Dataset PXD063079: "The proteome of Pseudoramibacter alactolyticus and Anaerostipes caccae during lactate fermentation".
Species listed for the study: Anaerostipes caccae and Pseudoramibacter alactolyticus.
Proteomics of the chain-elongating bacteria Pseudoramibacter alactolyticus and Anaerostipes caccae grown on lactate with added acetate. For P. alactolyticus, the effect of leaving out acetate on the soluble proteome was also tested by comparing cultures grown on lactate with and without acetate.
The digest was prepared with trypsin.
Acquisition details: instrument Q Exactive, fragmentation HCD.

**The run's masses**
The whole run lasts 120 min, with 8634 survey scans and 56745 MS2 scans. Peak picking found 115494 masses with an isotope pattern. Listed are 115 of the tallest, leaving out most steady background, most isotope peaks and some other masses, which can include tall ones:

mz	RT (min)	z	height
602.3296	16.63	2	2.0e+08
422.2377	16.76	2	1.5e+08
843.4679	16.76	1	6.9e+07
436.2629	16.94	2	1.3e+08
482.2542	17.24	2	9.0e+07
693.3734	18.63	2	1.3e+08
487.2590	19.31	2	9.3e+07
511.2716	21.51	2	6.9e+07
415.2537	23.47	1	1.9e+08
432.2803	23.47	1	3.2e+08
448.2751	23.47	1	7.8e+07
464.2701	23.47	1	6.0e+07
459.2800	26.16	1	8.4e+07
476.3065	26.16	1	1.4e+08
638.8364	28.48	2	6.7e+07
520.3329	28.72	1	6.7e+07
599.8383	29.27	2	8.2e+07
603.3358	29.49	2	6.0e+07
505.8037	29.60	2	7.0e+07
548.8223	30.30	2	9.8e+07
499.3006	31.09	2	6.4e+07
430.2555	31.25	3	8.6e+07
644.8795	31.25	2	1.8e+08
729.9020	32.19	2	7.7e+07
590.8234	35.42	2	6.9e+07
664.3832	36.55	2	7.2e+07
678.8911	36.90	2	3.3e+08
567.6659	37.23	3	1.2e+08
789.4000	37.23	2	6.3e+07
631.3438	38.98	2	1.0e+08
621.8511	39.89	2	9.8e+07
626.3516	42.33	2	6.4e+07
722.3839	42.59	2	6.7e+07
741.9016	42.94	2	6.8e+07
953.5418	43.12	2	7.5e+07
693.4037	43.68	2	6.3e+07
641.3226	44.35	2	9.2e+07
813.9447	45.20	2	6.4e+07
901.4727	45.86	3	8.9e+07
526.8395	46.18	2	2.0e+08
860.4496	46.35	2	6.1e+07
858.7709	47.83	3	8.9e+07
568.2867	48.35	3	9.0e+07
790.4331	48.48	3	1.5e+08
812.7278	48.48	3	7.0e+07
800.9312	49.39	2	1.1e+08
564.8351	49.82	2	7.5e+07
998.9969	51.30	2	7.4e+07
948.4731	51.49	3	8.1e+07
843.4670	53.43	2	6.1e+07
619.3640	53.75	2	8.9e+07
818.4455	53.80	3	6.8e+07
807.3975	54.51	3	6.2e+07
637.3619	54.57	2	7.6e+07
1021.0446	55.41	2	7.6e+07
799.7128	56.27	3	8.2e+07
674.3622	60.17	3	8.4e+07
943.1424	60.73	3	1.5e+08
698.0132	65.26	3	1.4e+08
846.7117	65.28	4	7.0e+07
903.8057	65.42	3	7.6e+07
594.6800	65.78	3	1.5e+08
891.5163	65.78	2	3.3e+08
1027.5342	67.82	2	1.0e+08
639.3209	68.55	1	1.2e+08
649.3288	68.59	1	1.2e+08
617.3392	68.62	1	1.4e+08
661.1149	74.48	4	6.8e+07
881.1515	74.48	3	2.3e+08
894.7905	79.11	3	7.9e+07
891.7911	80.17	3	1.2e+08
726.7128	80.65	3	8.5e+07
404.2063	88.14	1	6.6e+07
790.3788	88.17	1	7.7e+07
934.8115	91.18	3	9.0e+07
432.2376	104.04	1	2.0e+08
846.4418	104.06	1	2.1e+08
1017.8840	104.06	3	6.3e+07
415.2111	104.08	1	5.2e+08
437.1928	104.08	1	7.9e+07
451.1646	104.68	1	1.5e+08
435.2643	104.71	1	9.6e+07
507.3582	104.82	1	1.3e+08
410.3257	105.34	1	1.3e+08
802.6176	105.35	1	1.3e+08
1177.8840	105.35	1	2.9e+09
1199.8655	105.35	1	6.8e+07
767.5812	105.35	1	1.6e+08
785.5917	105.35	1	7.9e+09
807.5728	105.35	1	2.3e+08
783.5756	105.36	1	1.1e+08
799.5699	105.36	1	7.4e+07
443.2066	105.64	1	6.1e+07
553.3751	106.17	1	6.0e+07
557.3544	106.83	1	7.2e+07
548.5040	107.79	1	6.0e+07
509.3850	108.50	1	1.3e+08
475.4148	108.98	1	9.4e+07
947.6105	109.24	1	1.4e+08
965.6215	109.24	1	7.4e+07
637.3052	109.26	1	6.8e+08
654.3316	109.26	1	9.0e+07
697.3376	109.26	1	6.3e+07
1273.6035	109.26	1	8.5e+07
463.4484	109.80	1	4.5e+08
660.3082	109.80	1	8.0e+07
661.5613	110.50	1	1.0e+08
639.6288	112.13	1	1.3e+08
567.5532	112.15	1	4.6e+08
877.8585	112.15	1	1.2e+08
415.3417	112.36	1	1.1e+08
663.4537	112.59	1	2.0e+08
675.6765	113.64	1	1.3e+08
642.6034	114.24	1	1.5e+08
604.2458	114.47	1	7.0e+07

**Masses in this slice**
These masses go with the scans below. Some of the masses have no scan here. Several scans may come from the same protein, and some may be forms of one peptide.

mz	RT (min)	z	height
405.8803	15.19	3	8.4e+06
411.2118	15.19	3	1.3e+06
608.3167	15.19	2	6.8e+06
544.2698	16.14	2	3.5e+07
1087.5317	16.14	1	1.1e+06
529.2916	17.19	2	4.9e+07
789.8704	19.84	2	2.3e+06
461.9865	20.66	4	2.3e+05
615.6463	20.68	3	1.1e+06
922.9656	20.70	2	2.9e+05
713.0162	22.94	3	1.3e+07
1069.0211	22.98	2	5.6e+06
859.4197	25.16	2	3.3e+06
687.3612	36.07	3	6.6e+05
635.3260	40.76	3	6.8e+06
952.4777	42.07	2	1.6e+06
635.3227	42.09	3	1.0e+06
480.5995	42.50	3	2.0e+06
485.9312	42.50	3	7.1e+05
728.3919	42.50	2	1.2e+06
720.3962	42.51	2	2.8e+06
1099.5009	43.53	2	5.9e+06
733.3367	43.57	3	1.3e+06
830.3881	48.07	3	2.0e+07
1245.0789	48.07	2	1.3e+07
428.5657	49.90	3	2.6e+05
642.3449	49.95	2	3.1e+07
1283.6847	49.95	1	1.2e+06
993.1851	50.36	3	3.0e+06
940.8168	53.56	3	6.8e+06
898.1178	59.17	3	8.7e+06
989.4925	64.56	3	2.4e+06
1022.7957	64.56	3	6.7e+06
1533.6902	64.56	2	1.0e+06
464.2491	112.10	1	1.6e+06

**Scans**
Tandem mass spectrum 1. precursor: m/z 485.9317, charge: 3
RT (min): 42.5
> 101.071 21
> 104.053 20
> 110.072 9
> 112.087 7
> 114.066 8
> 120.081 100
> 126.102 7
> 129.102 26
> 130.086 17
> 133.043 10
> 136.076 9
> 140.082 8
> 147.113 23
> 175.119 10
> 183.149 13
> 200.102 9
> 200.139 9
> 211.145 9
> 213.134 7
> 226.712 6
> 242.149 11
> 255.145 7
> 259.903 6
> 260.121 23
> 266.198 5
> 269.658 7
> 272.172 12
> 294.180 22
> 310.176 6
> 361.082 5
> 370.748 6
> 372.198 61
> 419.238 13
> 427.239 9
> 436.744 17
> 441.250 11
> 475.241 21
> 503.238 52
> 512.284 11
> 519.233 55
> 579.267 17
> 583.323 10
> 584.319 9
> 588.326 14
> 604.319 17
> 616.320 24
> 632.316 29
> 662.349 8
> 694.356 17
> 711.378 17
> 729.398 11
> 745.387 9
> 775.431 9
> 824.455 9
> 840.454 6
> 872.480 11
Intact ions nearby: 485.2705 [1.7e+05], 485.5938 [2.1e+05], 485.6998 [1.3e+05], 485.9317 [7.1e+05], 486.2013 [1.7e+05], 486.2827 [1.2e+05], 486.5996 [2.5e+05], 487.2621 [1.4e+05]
Peak assignments: 101.071 is Q immonium | 104.053 is M immonium | 112.087 is R-17 immonium | 120.081 is F immonium | 129.102 is y1-18 | 130.086 is y1-17 | 147.113 is y1 | 200.102 is int. QA | 242.149 is int. LQ | 260.121 is b4^2 | 294.180 is y2 | 372.198 is b3 | 441.250 is y3 | 512.284 is y4 | 519.233 is b4 | 583.323 is y5 | 604.319 is a5 | 632.316 is b5 | 694.356 is y6-17 | 711.378 is y6
Assignment: RTNM(+15.99)ILQAAFFK
Confidence: near certain
From: Pyruvate:ferredoxin oxidoreductase (nifJ, E6MEU9)

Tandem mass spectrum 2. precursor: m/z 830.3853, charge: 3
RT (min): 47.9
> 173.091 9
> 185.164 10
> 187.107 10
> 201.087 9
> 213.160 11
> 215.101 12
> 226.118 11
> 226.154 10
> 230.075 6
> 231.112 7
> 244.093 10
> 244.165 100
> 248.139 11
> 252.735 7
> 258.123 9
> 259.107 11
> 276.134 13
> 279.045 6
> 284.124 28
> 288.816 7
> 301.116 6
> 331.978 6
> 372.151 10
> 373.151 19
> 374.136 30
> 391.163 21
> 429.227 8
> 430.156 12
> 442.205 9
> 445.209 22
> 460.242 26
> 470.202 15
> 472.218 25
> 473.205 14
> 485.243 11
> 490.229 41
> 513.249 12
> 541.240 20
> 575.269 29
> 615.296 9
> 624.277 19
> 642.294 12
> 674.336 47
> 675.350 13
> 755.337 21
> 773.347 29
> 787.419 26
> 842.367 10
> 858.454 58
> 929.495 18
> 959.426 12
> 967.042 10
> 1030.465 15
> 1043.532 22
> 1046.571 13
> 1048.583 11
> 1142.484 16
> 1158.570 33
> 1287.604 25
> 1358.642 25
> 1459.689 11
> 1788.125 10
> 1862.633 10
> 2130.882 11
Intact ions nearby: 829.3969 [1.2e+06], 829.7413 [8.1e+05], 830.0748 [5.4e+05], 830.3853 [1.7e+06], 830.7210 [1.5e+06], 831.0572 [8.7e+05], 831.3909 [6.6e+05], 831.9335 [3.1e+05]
Peak assignments: 173.091 is int. AT | 185.164 is int. IV-28 | 187.107 is int. DV-28 | 201.087 is int. AE | 213.160 is int. IV | 215.101 is int. DV | 226.154 is y2-18 | 230.075 is int. DN | 244.165 is y2 | 248.139 is a2 | 258.123 is b2-18 | 259.107 is b2-17 | 276.134 is b2 | 284.124 is int. PAD | 301.116 is int. DNA | 372.151 is int. DNAA | 373.151 is b3-18 | 374.136 is b3-17 | 391.163 is b3 | 430.156 is int. AEDN | 460.242 is y4 | 470.202 is int. PADW | 472.218 is b4-18 | 473.205 is b4-17 | 490.229 is b4 | 541.240 is int. PADWA | 575.269 is y5 | 674.336 is y6 | 755.337 is b7-18 | 773.347 is b7 | 787.419 is y7 | 858.454 is y8 | 929.495 is y9 | 959.426 is b8 | 1030.465 is b9 | 1043.532 is y10 | 1158.570 is y11 | 1287.604 is y12 | 1358.642 is y13 | 1459.689 is y14
Assignment: QFDVPADWATAEDNAAIVDTDPK
Confidence: near certain
From: Pyruvate:ferredoxin oxidoreductase (nifJ, E6MEU9)

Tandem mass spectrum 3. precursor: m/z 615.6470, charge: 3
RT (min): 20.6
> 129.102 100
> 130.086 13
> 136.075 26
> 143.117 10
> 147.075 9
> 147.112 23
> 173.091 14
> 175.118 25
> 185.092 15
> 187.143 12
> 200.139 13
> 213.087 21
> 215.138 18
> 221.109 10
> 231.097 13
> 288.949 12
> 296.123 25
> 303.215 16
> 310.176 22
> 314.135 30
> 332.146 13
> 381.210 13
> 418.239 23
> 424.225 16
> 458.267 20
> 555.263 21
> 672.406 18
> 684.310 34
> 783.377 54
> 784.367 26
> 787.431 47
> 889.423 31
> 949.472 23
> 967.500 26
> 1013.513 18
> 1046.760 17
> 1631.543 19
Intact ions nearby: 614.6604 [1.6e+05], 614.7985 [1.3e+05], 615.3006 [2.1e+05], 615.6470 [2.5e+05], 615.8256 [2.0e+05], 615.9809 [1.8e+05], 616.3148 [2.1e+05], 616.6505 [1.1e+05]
Peak assignments: 129.102 is y1-18 | 130.086 is y1-17 | 136.075 is Y immonium | 147.112 is y1 | 310.176 is y2 | 424.225 is y3 | 555.263 is y4 | 684.310 is y5 | 783.377 is y6 | 949.472 is b9 | 967.500 is y8
Assignment: KTYGNKGEAIVEMNYK
Confidence: near certain
From: Pyruvate:ferredoxin oxidoreductase (nifJ, E6MEU9)

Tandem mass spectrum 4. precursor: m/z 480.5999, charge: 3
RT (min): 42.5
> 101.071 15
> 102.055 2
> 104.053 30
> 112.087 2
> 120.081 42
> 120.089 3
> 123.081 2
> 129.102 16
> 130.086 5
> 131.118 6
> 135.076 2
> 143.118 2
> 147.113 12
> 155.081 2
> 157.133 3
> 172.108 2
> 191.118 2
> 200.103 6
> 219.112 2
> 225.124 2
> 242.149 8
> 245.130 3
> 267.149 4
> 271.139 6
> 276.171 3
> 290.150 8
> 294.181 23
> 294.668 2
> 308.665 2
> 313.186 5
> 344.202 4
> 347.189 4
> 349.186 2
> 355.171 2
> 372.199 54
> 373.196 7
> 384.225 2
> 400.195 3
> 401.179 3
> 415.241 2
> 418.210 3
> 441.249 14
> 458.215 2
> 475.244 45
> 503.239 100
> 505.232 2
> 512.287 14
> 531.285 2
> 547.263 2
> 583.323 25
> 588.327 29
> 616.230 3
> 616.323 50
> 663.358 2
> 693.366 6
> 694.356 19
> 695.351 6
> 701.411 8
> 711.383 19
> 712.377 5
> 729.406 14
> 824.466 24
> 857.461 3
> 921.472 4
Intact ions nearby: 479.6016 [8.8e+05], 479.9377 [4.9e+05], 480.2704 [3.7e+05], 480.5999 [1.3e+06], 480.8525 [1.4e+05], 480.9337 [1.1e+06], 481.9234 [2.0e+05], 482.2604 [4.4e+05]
Compared with scan 1, this peptide measures about 16.00 Da lighter. Recurring here: scan 1's b3, y1, y2, y3, y4, y5 and y6. Shifted by that mass: that scan's b4 to 503.239, b5 to 616.323.
Peak assignments: 101.071 is Q immonium | 104.053 is M immonium | 112.087 is R-17 immonium | 120.081 is F immonium | 129.102 is y1-18 | 130.086 is y1-17 | 147.113 is y1 | 172.108 is int. QA-28 | 191.118 is int. AF-28 | 200.103 is int. QA | 219.112 is int. AF | 242.149 is int. LQ | 245.130 is int. MI | 271.139 is int. QAA | 276.171 is y2-18 | 290.150 is int. AAF | 294.181 is y2 | 308.665 is b5^2 | 313.186 is int. LQA | 344.202 is a3 | 355.171 is b3-17 | 372.199 is b3 | 384.225 is int. LQAA | 418.210 is int. QAAF | 441.249 is y3 | 475.244 is a4 | 503.239 is b4 | 512.287 is y4 | 583.323 is y5 | 588.327 is a5 | 616.323 is b5 | 694.356 is y6-17 | 701.411 is a6 | 711.383 is y6 | 712.377 is b6-17 | 729.406 is b6 | 824.466 is y7 | 857.461 is b7
Assignment: RTNMILQAAFFK
Confidence: near certain
From: Pyruvate:ferredoxin oxidoreductase (nifJ, E6MEU9)

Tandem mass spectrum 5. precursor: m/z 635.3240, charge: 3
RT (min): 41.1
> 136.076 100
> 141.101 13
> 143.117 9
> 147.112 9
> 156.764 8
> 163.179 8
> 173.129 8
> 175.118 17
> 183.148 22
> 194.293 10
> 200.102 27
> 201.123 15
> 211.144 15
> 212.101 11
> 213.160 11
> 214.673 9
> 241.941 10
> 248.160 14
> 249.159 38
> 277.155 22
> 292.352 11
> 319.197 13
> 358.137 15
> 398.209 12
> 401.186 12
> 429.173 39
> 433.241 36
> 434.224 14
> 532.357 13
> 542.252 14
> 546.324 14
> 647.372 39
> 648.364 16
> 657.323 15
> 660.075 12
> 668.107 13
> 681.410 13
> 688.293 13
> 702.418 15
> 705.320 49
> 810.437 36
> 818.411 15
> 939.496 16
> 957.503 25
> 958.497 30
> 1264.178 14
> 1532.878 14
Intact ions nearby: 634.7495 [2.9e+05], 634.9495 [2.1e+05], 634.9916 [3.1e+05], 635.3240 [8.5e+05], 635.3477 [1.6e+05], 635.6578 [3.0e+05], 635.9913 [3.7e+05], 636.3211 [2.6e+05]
Peak assignments: 136.076 is Y immonium | 147.112 is y1 | 200.102 is int. AQ | 248.160 is y2 | 249.159 is a2 | 277.155 is b2 | 319.197 is y3 | 358.137 is int. QND | 429.173 is int. AQND | 433.241 is y4 | 546.324 is y5 | 647.372 is y6 | 688.293 is b6-17 | 705.320 is b6 | 810.437 is y7 | 818.411 is b7 | 939.496 is y8-18 | 957.503 is y8
Assignment: YIAQNDIQFYTINATK via the M+1 peak
Confidence: near certain
From: Pyruvate:ferredoxin oxidoreductase (nifJ, E6MEU9)

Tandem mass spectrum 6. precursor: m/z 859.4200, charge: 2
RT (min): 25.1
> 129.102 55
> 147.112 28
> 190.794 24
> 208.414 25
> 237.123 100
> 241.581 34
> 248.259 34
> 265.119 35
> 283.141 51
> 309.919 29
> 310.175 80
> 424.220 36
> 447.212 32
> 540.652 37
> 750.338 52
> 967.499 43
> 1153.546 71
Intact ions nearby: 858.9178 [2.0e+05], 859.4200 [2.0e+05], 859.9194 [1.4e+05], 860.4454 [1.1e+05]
Peak assignments: 129.102 is y1-18 | 147.112 is y1 | 237.123 is a2 | 265.119 is b2 | 310.175 is y2 | 424.220 is y3 | 750.338 is b7 | 967.499 is y8 | 1153.546 is y10
Assignment: TYGNKGEAIVEMNYK via the M+1 peak
Confidence: very likely
From: Pyruvate:ferredoxin oxidoreductase (nifJ, E6MEU9)

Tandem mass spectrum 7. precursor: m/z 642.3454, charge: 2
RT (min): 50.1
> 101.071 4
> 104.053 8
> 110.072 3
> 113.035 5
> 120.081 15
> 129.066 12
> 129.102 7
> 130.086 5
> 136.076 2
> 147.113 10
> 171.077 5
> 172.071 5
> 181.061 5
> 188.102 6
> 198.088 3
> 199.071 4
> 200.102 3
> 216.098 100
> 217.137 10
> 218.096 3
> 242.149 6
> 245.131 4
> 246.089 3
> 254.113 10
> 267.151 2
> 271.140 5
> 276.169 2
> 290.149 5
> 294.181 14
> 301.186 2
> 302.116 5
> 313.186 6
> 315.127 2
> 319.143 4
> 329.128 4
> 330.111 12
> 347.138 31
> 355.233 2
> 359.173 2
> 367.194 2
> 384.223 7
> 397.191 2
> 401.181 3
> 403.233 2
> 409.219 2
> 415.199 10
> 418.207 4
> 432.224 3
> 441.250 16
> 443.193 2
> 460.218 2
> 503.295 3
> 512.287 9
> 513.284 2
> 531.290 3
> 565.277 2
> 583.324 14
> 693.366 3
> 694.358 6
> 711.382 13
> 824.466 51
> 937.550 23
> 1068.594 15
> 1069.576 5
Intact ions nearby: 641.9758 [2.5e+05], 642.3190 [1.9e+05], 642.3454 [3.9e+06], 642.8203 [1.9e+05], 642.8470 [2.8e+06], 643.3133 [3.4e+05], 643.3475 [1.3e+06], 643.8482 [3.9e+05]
Against scan 4, this peptide measures about 156.10 Da lighter. The peaks in common include that scan's y1, y2, y3, y4, y5, y6 and y7. Moved by the same mass: scan 4's b3 to 216.098 (b2 here), b4 to 347.138 (b3 here), b5 to 460.218 (b4 here).
Peak assignments: 101.071 is Q immonium | 104.053 is M immonium | 120.081 is F immonium | 129.102 is y1-18 | 130.086 is y1-17 | 147.113 is y1 | 188.102 is a2 | 198.088 is b2-18 | 199.071 is b2-17 | 200.102 is int. QA | 216.098 is b2 | 217.137 is int. MI-28 | 218.096 is int. NM-28 | 242.149 is int. LQ | 245.131 is int. MI | 246.089 is int. NM | 271.140 is int. QAA | 276.169 is y2-18 | 290.149 is int. AAF | 294.181 is y2 | 313.186 is int. LQA | 319.143 is a3 | 329.128 is b3-18 | 330.111 is b3-17 | 347.138 is b3 | 355.233 is int. ILQ | 359.173 is int. NMI | 384.223 is int. LQAA | 418.207 is int. QAAF | 432.224 is a4 | 441.250 is y3 | 443.193 is b4-17 | 460.218 is b4 | 512.287 is y4 | 583.324 is y5 | 694.358 is y6-17 | 711.382 is y6 | 824.466 is y7 | 937.550 is y8 | 1068.594 is y9
Assignment: TNMILQAAFFK
Confidence: near certain
From: Pyruvate:ferredoxin oxidoreductase (nifJ, E6MEU9)

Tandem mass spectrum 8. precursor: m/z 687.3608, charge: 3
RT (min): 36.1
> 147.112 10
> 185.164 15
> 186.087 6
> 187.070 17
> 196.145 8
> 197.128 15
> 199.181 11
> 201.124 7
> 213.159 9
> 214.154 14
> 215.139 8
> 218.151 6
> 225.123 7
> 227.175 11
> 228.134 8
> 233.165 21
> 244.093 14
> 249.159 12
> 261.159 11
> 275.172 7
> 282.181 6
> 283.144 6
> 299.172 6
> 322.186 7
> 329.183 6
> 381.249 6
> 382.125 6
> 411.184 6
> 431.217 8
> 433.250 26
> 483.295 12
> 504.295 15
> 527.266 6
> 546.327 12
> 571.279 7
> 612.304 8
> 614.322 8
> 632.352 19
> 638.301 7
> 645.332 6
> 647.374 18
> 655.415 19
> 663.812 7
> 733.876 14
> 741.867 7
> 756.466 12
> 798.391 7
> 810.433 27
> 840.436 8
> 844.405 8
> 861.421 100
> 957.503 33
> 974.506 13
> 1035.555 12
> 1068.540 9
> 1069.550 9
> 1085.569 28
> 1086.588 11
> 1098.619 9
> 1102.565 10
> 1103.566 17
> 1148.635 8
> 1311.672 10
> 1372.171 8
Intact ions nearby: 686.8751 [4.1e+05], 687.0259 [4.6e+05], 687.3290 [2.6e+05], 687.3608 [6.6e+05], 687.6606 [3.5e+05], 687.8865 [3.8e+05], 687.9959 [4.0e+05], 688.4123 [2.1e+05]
Peak assignments: 147.112 is y1 | 186.087 is int. NA | 197.128 is int. TI-18 | 215.139 is int. TI | 228.134 is int. IN | 299.172 is int. INA | 329.183 is int. TIN | 431.217 is b7^2 | 433.250 is b3 | 504.295 is b4 | 546.327 is y5 | 632.352 is b5 | 647.374 is y6 | 810.433 is y7 | 844.405 is b7-17 | 861.421 is b7 | 957.503 is y8 | 974.506 is b8 | 1068.540 is y9-17 | 1069.550 is y9-17+i | 1085.569 is y9 | 1102.565 is b9 | 1103.566 is b9+i
Assignment: RYIAQNDIQFYTINATK via the M+1 peak
Confidence: near certain
From: Pyruvate:ferredoxin oxidoreductase (nifJ, E6MEU9)

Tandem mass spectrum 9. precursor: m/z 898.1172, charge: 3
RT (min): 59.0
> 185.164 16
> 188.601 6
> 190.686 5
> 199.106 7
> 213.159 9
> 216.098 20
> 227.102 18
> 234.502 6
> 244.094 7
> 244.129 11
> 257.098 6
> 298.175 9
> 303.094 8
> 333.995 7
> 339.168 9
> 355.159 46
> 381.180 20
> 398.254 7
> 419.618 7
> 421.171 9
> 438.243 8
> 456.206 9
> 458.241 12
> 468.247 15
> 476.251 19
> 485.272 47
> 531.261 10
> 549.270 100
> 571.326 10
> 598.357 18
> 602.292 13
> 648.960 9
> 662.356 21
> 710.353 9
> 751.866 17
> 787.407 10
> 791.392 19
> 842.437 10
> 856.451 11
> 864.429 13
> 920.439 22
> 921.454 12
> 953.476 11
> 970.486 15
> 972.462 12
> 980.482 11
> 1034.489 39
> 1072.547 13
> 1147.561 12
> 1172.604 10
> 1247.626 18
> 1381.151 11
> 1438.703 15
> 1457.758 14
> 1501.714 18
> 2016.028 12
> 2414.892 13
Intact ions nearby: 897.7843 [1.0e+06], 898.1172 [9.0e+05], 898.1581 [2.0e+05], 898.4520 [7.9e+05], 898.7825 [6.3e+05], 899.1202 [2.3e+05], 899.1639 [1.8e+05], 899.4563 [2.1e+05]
Peak assignments: 199.106 is int. TP | 216.098 is b3 | 227.102 is int. PE | 244.094 is int. NE | 355.159 is int. PEQ | 381.180 is y3 | 456.206 is int. TPEQ | 458.241 is b5-18 | 468.247 is int. PEQI | 476.251 is b5 | 485.272 is y5-64 | 531.261 is y5-18 | 549.270 is y5 | 571.326 is b6-18 | 598.357 is y6-64 | 662.356 is y6 | 787.407 is b8-17 | 791.392 is y7 | 920.439 is y8 | 970.486 is y9-64 | 1034.489 is y9 | 1072.547 is b10-17 | 1147.561 is y10 | 1172.604 is b11-18 | 1501.714 is y13
Assignment: GGTFLLNTVWTPEQINEELPASM(+15.99)K via the M+1 peak
Confidence: very likely
From: Pyruvate:ferredoxin oxidoreductase (nifJ, E6MEU9)

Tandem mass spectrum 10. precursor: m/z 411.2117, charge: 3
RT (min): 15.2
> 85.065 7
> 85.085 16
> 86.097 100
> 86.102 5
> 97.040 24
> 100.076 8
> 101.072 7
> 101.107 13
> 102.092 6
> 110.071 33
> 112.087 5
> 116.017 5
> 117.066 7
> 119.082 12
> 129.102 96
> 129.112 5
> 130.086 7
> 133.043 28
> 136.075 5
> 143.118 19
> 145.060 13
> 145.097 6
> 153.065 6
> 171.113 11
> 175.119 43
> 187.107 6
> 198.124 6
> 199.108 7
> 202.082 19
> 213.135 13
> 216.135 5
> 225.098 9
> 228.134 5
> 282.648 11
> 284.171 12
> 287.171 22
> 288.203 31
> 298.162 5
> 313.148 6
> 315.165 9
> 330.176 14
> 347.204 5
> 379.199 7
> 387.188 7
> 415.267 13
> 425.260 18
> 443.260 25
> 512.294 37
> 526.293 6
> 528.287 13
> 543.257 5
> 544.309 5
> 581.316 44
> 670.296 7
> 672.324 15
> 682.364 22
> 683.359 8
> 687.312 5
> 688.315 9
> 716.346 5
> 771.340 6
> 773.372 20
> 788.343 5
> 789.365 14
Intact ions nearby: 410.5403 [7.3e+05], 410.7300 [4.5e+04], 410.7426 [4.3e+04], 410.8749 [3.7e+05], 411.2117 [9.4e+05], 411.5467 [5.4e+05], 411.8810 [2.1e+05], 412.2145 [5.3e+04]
Peak assignments: no assignments
Assignment: no reliable match

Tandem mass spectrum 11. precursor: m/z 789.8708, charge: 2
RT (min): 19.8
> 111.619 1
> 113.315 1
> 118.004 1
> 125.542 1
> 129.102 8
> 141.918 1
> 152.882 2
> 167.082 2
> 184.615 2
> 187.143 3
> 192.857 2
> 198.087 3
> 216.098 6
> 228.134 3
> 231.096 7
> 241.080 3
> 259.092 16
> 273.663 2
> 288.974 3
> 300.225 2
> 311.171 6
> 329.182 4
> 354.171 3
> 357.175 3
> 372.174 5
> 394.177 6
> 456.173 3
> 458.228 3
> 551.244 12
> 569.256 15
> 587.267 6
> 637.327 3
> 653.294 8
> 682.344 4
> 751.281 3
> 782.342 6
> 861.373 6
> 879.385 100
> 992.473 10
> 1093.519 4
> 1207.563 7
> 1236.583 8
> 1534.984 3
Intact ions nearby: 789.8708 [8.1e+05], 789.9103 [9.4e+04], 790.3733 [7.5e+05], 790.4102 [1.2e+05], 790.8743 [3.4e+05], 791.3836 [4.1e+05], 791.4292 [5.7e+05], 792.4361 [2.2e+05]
Peak assignments: 129.102 is y1-18 | 198.087 is int. NT-18 | 216.098 is int. NT | 228.134 is int. IN | 231.096 is a2 | 241.080 is b2-18 | 259.092 is b2 | 311.171 is int. INT-18 | 329.182 is int. INT | 354.171 is b3-18 | 357.175 is int. EIN | 372.174 is b3 | 394.177 is y3 | 458.228 is int. EINT | 569.256 is b5-18 | 587.267 is b5 | 653.294 is y6 | 682.344 is b6-18 | 782.342 is y7 | 861.373 is y8-18 | 879.385 is y8 | 992.473 is y9 | 1093.519 is y10 | 1207.563 is y11
Assignment: EEINTIPEGTTSC(+57.02)K
Confidence: near certain
From: Pyruvate:ferredoxin oxidoreductase (nifJ, E6MEU9)

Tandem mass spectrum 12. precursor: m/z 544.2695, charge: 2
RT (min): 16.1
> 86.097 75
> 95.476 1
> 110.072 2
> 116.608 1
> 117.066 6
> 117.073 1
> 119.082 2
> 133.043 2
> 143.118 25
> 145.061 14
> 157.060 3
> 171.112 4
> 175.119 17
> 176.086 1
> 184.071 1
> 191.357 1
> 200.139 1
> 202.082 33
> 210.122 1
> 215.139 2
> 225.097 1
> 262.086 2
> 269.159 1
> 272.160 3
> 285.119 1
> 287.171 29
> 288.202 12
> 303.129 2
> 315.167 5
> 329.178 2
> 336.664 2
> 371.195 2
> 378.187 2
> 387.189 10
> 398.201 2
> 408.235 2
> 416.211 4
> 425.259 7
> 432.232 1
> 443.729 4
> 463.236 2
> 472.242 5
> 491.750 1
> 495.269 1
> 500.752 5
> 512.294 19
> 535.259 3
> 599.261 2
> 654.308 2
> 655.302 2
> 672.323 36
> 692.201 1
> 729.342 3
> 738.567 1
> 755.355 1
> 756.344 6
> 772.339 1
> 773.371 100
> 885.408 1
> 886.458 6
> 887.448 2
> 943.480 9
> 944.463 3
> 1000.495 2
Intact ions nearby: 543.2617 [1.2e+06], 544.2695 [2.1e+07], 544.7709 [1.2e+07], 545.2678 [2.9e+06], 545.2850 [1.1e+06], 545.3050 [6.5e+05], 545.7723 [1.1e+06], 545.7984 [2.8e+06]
Peak assignments: 86.097 is L/I immonium | 110.072 is H immonium | 117.066 is a2 | 133.043 is C(cam) immonium | 143.118 is int. GI-28 | 145.061 is b2 | 171.112 is int. GI | 175.119 is y1 | 184.071 is b3-18 | 202.082 is b3 | 215.139 is int. IT | 225.097 is int. SH | 262.086 is int. TC(+57.02) | 272.160 is int. GIT | 287.171 is a4 | 288.202 is y2 | 315.167 is b4 | 336.664 is y5^2 | 378.187 is y6-18^2 | 387.189 is y6^2 | 398.201 is b5-18 | 408.235 is y3-17 | 416.211 is b5 | 425.259 is y3 | 443.729 is y7^2 | 463.236 is y8-18^2 | 472.242 is y8^2 | 491.750 is y9-18^2 | 495.269 is y4-17 | 500.752 is y9^2 | 512.294 is y4 | 535.259 is parent-18^2 | 654.308 is y5-18 | 655.302 is y5-17 | 672.323 is y5 | 755.355 is y6-18 | 756.344 is y6-17 | 773.371 is y6 | 886.458 is y7 | 943.480 is y8 | 1000.495 is y9
Assignment: SGGITC(+57.02)SHLR
Confidence: near certain
From: Pyruvate:ferredoxin oxidoreductase (nifJ, E6MEU9)

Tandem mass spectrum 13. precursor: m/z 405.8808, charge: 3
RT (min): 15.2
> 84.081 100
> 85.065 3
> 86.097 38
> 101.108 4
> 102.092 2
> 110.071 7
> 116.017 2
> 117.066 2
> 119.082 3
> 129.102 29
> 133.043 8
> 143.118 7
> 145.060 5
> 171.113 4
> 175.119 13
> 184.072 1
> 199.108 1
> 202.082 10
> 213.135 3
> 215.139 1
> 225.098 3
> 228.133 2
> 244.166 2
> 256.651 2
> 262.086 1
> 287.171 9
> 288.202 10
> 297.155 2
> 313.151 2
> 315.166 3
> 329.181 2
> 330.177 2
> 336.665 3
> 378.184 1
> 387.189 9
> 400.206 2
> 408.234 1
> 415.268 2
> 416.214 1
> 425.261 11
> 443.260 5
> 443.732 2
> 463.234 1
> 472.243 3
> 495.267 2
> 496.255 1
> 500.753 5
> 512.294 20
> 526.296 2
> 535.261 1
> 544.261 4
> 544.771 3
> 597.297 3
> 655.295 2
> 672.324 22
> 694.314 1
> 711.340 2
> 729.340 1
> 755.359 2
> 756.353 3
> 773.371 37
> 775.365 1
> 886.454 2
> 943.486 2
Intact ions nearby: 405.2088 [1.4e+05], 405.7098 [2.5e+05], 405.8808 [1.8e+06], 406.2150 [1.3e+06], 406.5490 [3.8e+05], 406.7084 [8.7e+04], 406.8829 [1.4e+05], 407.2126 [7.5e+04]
Relative to scan 12, this peptide measures about 128.10 Da heavier. Recurring here: that scan's y5, y5^2, y6, y6^2, y7, y7^2, y8^2 and y9^2. Shifted by that mass: that scan's b3 to 330.177 (b4 here), b4 to 443.260 (b5 here).
Peak assignments: 84.081 is K-17 immonium | 86.097 is L/I immonium | 101.108 is a1 | 110.071 is H immonium | 117.066 is int. SG-28 | 133.043 is C(cam) immonium | 143.118 is int. GI-28 | 145.060 is int. SG | 171.113 is int. GI | 175.119 is y1 | 184.072 is int. SGG-18 | 199.108 is b2-17 | 202.082 is int. SGG | 213.135 is y3^2 | 215.139 is int. IT | 225.098 is int. SH | 228.133 is int. GGI | 256.651 is y4^2 | 262.086 is int. TC(+57.02) | 288.202 is y2 | 313.151 is b4-17 | 315.166 is y8^3 | 329.181 is int. GGIT | 330.177 is b4 | 336.665 is y5^2 | 378.184 is y6-18^2 | 387.189 is y6^2 | 400.206 is parent-17^3 | 408.234 is y3-17 | 415.268 is a5 | 425.261 is y3 | 443.260 is b5 | 443.732 is y7^2 | 463.234 is y8-18^2 | 472.243 is y8^2 | 495.267 is y4-17 | 500.753 is y9^2 | 512.294 is y4 | 526.296 is b6-18 | 535.261 is y10-18^2 | 655.295 is y5-17 | 672.324 is y5 | 755.359 is y6-18 | 773.371 is y6 | 886.454 is y7
Assignment: KSGGITC(+57.02)SHLR
Confidence: near certain
From: Pyruvate:ferredoxin oxidoreductase (nifJ, E6MEU9)

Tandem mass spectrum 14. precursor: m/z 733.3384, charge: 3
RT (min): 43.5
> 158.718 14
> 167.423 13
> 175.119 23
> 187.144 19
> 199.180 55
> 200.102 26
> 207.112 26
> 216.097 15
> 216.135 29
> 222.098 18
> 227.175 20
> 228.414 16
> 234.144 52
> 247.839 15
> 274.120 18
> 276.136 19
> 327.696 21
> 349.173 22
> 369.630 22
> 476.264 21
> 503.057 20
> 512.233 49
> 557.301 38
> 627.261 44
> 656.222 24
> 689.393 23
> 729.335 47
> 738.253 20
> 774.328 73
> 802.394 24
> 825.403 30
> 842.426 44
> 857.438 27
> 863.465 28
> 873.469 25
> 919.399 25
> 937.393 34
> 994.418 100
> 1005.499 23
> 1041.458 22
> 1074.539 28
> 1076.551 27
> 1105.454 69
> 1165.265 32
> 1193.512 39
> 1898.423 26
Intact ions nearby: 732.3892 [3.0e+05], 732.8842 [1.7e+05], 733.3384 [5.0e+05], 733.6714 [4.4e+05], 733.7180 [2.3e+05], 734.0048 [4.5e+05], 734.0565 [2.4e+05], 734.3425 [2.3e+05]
Peak assignments: 199.180 is a2 | 200.102 is int. AQ | 216.097 is int. NT | 216.135 is y2-18 | 227.175 is b2 | 234.144 is y2 | 349.173 is y3 | 512.233 is y4 | 627.261 is y5 | 729.335 is b7 | 774.328 is y6 | 825.403 is b8-17 | 842.426 is b8 | 937.393 is y7 | 994.418 is y8 | 1005.499 is b9 | 1105.454 is y9-17 | 1193.512 is y10
Assignment: IIGDNTDLYAQGYFDYDSK
Confidence: near certain
From: Pyruvate:ferredoxin oxidoreductase (nifJ, E6MEU9)

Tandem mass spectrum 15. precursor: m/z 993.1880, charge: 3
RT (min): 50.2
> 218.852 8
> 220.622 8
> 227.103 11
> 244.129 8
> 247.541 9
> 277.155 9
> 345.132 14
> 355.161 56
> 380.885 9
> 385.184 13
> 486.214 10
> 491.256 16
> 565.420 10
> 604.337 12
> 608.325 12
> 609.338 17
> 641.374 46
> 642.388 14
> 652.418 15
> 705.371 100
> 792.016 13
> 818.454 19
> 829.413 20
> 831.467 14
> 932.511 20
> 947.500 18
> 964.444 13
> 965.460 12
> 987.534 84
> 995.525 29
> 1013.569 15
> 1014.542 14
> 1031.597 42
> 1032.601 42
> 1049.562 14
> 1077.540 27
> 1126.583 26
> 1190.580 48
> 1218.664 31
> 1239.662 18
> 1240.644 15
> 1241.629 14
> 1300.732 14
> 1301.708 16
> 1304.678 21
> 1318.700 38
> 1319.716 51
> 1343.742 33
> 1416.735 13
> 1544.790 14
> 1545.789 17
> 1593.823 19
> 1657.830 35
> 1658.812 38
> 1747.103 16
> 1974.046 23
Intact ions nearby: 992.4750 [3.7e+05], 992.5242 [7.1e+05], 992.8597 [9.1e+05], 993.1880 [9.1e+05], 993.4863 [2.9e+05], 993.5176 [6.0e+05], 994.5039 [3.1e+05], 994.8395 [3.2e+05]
Peak assignments: 355.161 is int. PEQ | 385.184 is int. WTP | 491.256 is b5 | 604.337 is b6 | 608.325 is y5 | 609.338 is b11^2 | 641.374 is y6-64 | 705.371 is y6 | 818.454 is y7 | 829.413 is y14^2 | 831.467 is b8 | 932.511 is b9 | 947.500 is y8 | 1013.569 is b10-18 | 1014.542 is b10-17 | 1031.597 is b10 | 1032.601 is b10+i | 1126.583 is y10-64 | 1190.580 is y10 | 1239.662 is y11-64 | 1301.708 is b12-17 | 1318.700 is b12 | 1544.790 is b14 | 1545.789 is b14+i | 1593.823 is y14-64 | 1657.830 is y14
Assignment: KGGTFLLNTVWTPEQINEELPASM(+15.99)KR via the M+2 peak
Confidence: very likely
From: Pyruvate:ferredoxin oxidoreductase (nifJ, E6MEU9)

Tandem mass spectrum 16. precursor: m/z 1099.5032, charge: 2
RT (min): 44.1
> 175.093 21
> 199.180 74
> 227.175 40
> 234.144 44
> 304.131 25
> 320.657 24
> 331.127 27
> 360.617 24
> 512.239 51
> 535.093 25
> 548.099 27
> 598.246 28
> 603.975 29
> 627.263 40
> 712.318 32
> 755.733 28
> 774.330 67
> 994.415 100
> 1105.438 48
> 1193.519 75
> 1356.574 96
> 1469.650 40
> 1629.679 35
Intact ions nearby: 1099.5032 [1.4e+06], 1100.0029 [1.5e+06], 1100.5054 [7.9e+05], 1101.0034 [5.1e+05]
Same neutral mass as scan 14, in a different charge state. The peaks in common include scan 14's b2, y2, y4, y5, y6, y8 and y10.
Peak assignments: 199.180 is a2 | 227.175 is b2 | 234.144 is y2 | 331.127 is int. DNT | 512.239 is y4 | 627.263 is y5 | 712.318 is b7-17 | 774.330 is y6 | 994.415 is y8 | 1105.438 is y9-17 | 1193.519 is y10 | 1356.574 is y11 | 1469.650 is y12
Assignment: IIGDNTDLYAQGYFDYDSK
Confidence: near certain
From: Pyruvate:ferredoxin oxidoreductase (nifJ, E6MEU9)

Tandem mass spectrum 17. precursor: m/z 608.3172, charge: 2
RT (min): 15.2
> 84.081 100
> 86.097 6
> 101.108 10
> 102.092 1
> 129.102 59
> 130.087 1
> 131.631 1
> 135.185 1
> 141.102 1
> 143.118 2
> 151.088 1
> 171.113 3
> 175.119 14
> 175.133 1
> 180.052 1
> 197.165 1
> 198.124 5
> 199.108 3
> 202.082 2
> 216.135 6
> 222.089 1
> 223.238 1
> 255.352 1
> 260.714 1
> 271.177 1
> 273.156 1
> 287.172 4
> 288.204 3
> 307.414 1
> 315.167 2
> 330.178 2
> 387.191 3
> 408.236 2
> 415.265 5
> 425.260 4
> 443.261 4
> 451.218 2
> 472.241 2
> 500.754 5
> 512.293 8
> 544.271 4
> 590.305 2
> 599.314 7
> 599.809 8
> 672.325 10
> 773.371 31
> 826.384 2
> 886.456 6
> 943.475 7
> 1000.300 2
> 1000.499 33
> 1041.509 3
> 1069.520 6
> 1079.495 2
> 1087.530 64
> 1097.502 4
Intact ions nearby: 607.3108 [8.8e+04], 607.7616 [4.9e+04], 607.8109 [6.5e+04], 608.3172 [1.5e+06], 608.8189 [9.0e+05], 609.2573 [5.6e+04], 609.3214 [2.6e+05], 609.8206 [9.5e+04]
Same neutral mass as scan 13, in a different charge state and at about the same time. Recurring here: that scan's y3, y4, y5, y6, y6^2, y7, y8^2 and y9^2.
Peak assignments: 84.081 is K-17 immonium | 86.097 is L/I immonium | 101.108 is a1 | 143.118 is int. GI-28 | 171.113 is int. GI | 175.119 is y1 | 198.124 is b2-18 | 199.108 is b2-17 | 202.082 is int. SGG | 216.135 is b2 | 271.177 is y2-17 | 273.156 is b3 | 288.204 is y2 | 315.167 is int. SGGI | 330.178 is b4 | 387.191 is y6^2 | 408.236 is y3-17 | 415.265 is a5 | 425.260 is y3 | 443.261 is b5 | 472.241 is y8^2 | 500.754 is y9^2 | 512.293 is y4 | 544.271 is y10^2 | 599.314 is parent-18^2 | 599.809 is parent-17^2 | 672.325 is y5 | 773.371 is y6 | 886.456 is y7 | 943.475 is y8 | 1000.499 is y9 | 1041.509 is b10 | 1069.520 is y10-18 | 1087.530 is y10
Assignment: KSGGITC(+57.02)SHLR
Confidence: near certain
From: Pyruvate:ferredoxin oxidoreductase (nifJ, E6MEU9)

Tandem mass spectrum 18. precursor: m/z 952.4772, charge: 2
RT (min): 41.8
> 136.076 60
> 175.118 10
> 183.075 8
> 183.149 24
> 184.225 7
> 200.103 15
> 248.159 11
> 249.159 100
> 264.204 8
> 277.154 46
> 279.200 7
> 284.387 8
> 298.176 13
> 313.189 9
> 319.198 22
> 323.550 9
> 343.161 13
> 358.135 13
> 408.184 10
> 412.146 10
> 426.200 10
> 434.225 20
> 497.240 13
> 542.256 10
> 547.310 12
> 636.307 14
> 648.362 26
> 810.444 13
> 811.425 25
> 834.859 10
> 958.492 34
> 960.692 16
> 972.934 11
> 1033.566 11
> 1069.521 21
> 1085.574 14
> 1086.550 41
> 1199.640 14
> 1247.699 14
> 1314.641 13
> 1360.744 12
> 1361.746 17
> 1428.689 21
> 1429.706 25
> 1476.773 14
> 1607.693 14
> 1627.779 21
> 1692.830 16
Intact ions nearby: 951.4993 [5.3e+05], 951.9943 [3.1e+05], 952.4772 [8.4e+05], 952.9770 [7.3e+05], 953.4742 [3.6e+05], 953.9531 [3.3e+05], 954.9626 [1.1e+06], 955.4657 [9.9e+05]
Peak assignments: 136.076 is Y immonium | 200.103 is int. AQ | 248.159 is y2 | 249.159 is a2 | 277.154 is b2 | 313.189 is int. IAQ | 319.198 is y3 | 343.161 is int. NDI | 358.135 is int. QND | 434.225 is y4 | 547.310 is y5 | 648.362 is y6 | 811.425 is y7 | 958.492 is y8 | 1069.521 is y9-17 | 1086.550 is y9 | 1199.640 is y10 | 1314.641 is y11 | 1428.689 is y12 | 1627.779 is y14
Assignment: YIAQNDIQFYTIN(+0.98)ATK
Confidence: near certain
From: Pyruvate:ferredoxin oxidoreductase (nifJ, E6MEU9)

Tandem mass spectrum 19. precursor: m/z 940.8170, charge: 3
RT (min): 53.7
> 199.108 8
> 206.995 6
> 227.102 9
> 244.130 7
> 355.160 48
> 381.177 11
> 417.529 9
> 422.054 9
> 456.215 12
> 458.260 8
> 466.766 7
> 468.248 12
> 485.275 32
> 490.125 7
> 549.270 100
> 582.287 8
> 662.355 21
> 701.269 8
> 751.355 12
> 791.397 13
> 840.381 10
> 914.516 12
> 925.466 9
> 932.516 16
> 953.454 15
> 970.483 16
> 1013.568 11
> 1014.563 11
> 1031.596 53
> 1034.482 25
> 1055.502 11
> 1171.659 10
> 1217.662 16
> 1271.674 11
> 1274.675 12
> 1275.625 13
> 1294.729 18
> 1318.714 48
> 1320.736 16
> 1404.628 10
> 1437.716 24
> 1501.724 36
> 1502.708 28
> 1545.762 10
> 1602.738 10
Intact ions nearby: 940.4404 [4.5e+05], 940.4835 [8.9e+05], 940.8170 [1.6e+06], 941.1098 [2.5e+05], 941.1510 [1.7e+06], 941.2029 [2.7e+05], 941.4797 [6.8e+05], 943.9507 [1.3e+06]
Peak assignments: 199.108 is int. TP | 227.102 is int. PE | 355.160 is int. PEQ | 381.177 is y3 | 466.766 is b9^2 | 468.248 is int. PEQI | 485.275 is y5-64 | 549.270 is y5 | 582.287 is int. PEQIN | 662.355 is y6 | 751.355 is y13^2 | 791.397 is y7 | 914.516 is b9-18 | 932.516 is b9 | 970.483 is y9-64 | 1013.568 is b10-18 | 1014.563 is b10-17 | 1031.596 is b10 | 1034.482 is y9 | 1217.662 is b11 | 1275.625 is y11 | 1318.714 is b12 | 1437.716 is y13-64 | 1501.724 is y13 | 1602.738 is y14
Assignment: KGGTFLLNTVWTPEQINEELPASM(+15.99)K via the M+1 peak
Confidence: very likely
From: Pyruvate:ferredoxin oxidoreductase (nifJ, E6MEU9)

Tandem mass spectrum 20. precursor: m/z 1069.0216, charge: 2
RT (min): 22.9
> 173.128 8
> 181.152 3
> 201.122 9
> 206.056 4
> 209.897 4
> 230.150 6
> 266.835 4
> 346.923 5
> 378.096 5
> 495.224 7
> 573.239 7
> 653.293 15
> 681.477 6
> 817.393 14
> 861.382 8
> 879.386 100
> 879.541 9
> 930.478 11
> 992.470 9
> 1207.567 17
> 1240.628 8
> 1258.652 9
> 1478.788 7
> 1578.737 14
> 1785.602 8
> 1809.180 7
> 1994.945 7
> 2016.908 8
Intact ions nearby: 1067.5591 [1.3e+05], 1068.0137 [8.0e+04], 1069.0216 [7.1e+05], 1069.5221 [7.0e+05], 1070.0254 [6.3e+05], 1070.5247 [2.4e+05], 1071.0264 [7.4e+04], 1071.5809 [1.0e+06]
Compared with scan 11, the neutral mass is about 558.30 Da heavier. Recurring here: that scan's y6, y8, y9 and y11. Moved by the same mass: that scan's b2 to 817.393 (b7 here), b3 to 930.478 (b8 here).
Peak assignments: 173.128 is a2 | 201.122 is b2 | 230.150 is int. TK | 495.224 is y4 | 653.293 is y6 | 817.393 is b7 | 861.382 is y8-18 | 879.386 is y8 | 930.478 is b8 | 992.470 is y9 | 1207.567 is y11 | 1258.652 is b11 | 1578.737 is y14
Assignment: SLETKEEINTIPEGTTSC(+57.02)K
Confidence: very likely
From: Pyruvate:ferredoxin oxidoreductase (nifJ, E6MEU9)

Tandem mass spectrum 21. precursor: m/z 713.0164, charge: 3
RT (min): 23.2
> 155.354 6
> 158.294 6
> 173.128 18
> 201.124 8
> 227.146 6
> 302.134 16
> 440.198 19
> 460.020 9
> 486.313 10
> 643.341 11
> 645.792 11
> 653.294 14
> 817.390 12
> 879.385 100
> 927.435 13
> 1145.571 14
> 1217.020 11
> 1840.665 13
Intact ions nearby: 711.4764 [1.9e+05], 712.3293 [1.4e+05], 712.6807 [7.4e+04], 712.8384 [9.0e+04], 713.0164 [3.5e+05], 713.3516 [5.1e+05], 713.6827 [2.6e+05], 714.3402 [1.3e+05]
Same neutral mass as scan 20, in a different charge state and at about the same time. Recurring here: that scan's b2, b7, y6 and y8.
Peak assignments: 173.128 is a2 | 201.124 is b2 | 440.198 is y8^2 | 653.294 is y6 | 817.390 is b7 | 879.385 is y8 | 1145.571 is b10
Assignment: SLETKEEINTIPEGTTSC(+57.02)K
Confidence: very likely
From: Pyruvate:ferredoxin oxidoreductase (nifJ, E6MEU9)

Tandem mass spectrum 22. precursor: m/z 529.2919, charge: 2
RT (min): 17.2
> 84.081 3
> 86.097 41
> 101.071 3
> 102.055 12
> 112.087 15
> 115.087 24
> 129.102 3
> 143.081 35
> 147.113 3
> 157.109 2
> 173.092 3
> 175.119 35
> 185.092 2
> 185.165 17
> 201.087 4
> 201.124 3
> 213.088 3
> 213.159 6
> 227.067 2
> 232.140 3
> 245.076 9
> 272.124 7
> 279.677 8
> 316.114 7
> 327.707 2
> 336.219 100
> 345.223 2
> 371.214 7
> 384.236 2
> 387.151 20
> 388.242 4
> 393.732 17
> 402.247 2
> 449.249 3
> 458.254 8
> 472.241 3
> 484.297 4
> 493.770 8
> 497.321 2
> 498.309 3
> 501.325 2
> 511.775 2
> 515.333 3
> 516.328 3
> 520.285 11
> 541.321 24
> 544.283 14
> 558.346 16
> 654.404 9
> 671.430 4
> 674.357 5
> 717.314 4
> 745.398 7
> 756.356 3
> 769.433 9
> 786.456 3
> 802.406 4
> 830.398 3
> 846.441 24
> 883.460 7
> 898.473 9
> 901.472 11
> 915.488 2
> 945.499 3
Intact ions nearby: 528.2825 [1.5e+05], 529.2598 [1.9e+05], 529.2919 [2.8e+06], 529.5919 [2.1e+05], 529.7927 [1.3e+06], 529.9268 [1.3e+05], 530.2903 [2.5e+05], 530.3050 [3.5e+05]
Peak assignments: 86.097 is L/I immonium | 102.055 is E immonium | 112.087 is R-17 immonium | 115.087 is a2 | 143.081 is b2 | 157.109 is y1-18 | 173.092 is int. AE-28 | 175.119 is y1 | 201.087 is int. AE | 227.067 is int. ED-18 | 245.076 is int. ED | 272.124 is b3 | 279.677 is y5^2 | 316.114 is int. AED | 327.707 is y6-17^2 | 336.219 is y6^2 | 371.214 is y3-17 | 384.236 is int. GLGR | 387.151 is b4 | 388.242 is y3 | 393.732 is y7^2 | 449.249 is y8-18^2 | 458.254 is y8^2 | 484.297 is y4-17 | 493.770 is y9^2 | 501.325 is y4 | 520.285 is parent-18^2 | 541.321 is y5-17 | 558.346 is y5 | 654.404 is y6-17 | 671.430 is y6 | 769.433 is y7-17 | 786.456 is y7 | 883.460 is b9 | 898.473 is y8-17
Assignment: AAEDIGLGRR
Confidence: near certain
From: Pyruvate:ferredoxin oxidoreductase (nifJ, E6MEU9)

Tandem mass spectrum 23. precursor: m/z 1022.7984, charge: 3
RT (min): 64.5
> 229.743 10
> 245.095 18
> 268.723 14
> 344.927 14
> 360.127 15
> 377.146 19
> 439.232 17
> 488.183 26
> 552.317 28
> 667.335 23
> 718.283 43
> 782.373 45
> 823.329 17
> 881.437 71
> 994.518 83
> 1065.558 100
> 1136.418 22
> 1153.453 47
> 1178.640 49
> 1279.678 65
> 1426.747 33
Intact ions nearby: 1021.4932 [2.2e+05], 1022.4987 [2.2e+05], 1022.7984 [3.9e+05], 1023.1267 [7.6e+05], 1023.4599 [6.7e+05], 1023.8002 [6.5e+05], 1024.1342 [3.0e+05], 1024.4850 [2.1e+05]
Peak assignments: 245.095 is int. PM(+15.99) | 439.232 is y3 | 488.183 is int. PM(+15.99)DQ | 552.317 is y4 | 667.335 is y5 | 782.373 is y6 | 881.437 is y7 | 994.518 is y8 | 1065.558 is y9 | 1136.418 is b10-17 | 1153.453 is b10 | 1178.640 is y10 | 1279.678 is y11 | 1426.747 is y12
Assignment: AVYDNM(+15.99)NEAEPM(+15.99)DQFTLAIVDDLTYR
Confidence: very likely
From: Pyruvate:ferredoxin oxidoreductase (nifJ, E6MEU9)

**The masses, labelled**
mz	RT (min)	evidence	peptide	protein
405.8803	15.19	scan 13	KSGGITC(+57.02)SHLR	nifJ
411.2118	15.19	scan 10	no label	-
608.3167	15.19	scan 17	KSGGITC(+57.02)SHLR	nifJ
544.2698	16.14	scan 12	SGGITC(+57.02)SHLR	nifJ
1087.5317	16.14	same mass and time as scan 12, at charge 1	SGGITC(+57.02)SHLR	nifJ
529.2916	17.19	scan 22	AAEDIGLGRR	nifJ
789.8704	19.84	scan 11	EEINTIPEGTTSC(+57.02)K	nifJ
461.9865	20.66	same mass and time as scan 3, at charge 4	KTYGNKGEAIVEMNYK	nifJ
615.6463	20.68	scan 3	KTYGNKGEAIVEMNYK	nifJ
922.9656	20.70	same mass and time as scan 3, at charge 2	KTYGNKGEAIVEMNYK	nifJ
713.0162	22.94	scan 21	SLETKEEINTIPEGTTSC(+57.02)K	nifJ
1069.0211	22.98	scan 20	SLETKEEINTIPEGTTSC(+57.02)K	nifJ
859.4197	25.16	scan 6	TYGNKGEAIVEMNYK via the M+1 peak	nifJ
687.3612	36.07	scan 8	RYIAQNDIQFYTINATK via the M+1 peak	nifJ
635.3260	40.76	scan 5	YIAQNDIQFYTINATK via the M+1 peak	nifJ
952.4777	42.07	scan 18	YIAQNDIQFYTIN(+0.98)ATK	nifJ
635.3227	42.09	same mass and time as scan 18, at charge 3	YIAQNDIQFYTIN(+0.98)ATK	nifJ
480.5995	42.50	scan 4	RTNMILQAAFFK	nifJ
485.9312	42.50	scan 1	RTNM(+15.99)ILQAAFFK	nifJ
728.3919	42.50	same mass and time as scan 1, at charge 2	RTNM(+15.99)ILQAAFFK	nifJ
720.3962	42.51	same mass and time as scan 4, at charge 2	RTNMILQAAFFK	nifJ
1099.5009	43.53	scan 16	IIGDNTDLYAQGYFDYDSK	nifJ
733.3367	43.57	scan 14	IIGDNTDLYAQGYFDYDSK	nifJ
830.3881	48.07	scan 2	QFDVPADWATAEDNAAIVDTDPK	nifJ
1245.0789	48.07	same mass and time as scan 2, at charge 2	QFDVPADWATAEDNAAIVDTDPK	nifJ
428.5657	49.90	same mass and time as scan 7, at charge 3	TNMILQAAFFK	nifJ
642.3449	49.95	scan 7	TNMILQAAFFK	nifJ
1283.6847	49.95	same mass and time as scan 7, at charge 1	TNMILQAAFFK	nifJ
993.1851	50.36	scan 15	KGGTFLLNTVWTPEQINEELPASM(+15.99)KR via the M+2 peak	nifJ
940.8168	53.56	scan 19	KGGTFLLNTVWTPEQINEELPASM(+15.99)K via the M+1 peak	nifJ
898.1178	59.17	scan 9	GGTFLLNTVWTPEQINEELPASM(+15.99)K via the M+1 peak	nifJ
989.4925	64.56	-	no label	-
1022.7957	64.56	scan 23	AVYDNM(+15.99)NEAEPM(+15.99)DQFTLAIVDDLTYR	nifJ
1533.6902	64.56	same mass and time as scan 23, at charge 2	AVYDNM(+15.99)NEAEPM(+15.99)DQFTLAIVDDLTYR	nifJ
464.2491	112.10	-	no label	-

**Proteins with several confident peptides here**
- Scans 1, 2, 3, 4, 5, 6, 7, 8, 9, 11, 12, 13, 14, 15, 16, 17, 18, 19, 20, 21, 22 and 23: 17 peptides of Pyruvate:ferredoxin oxidoreductase (nifJ, E6MEU9). These scans cover residues 381-425, 444-473, 510-572, 592-607 and 620-642 of its 1175 residues.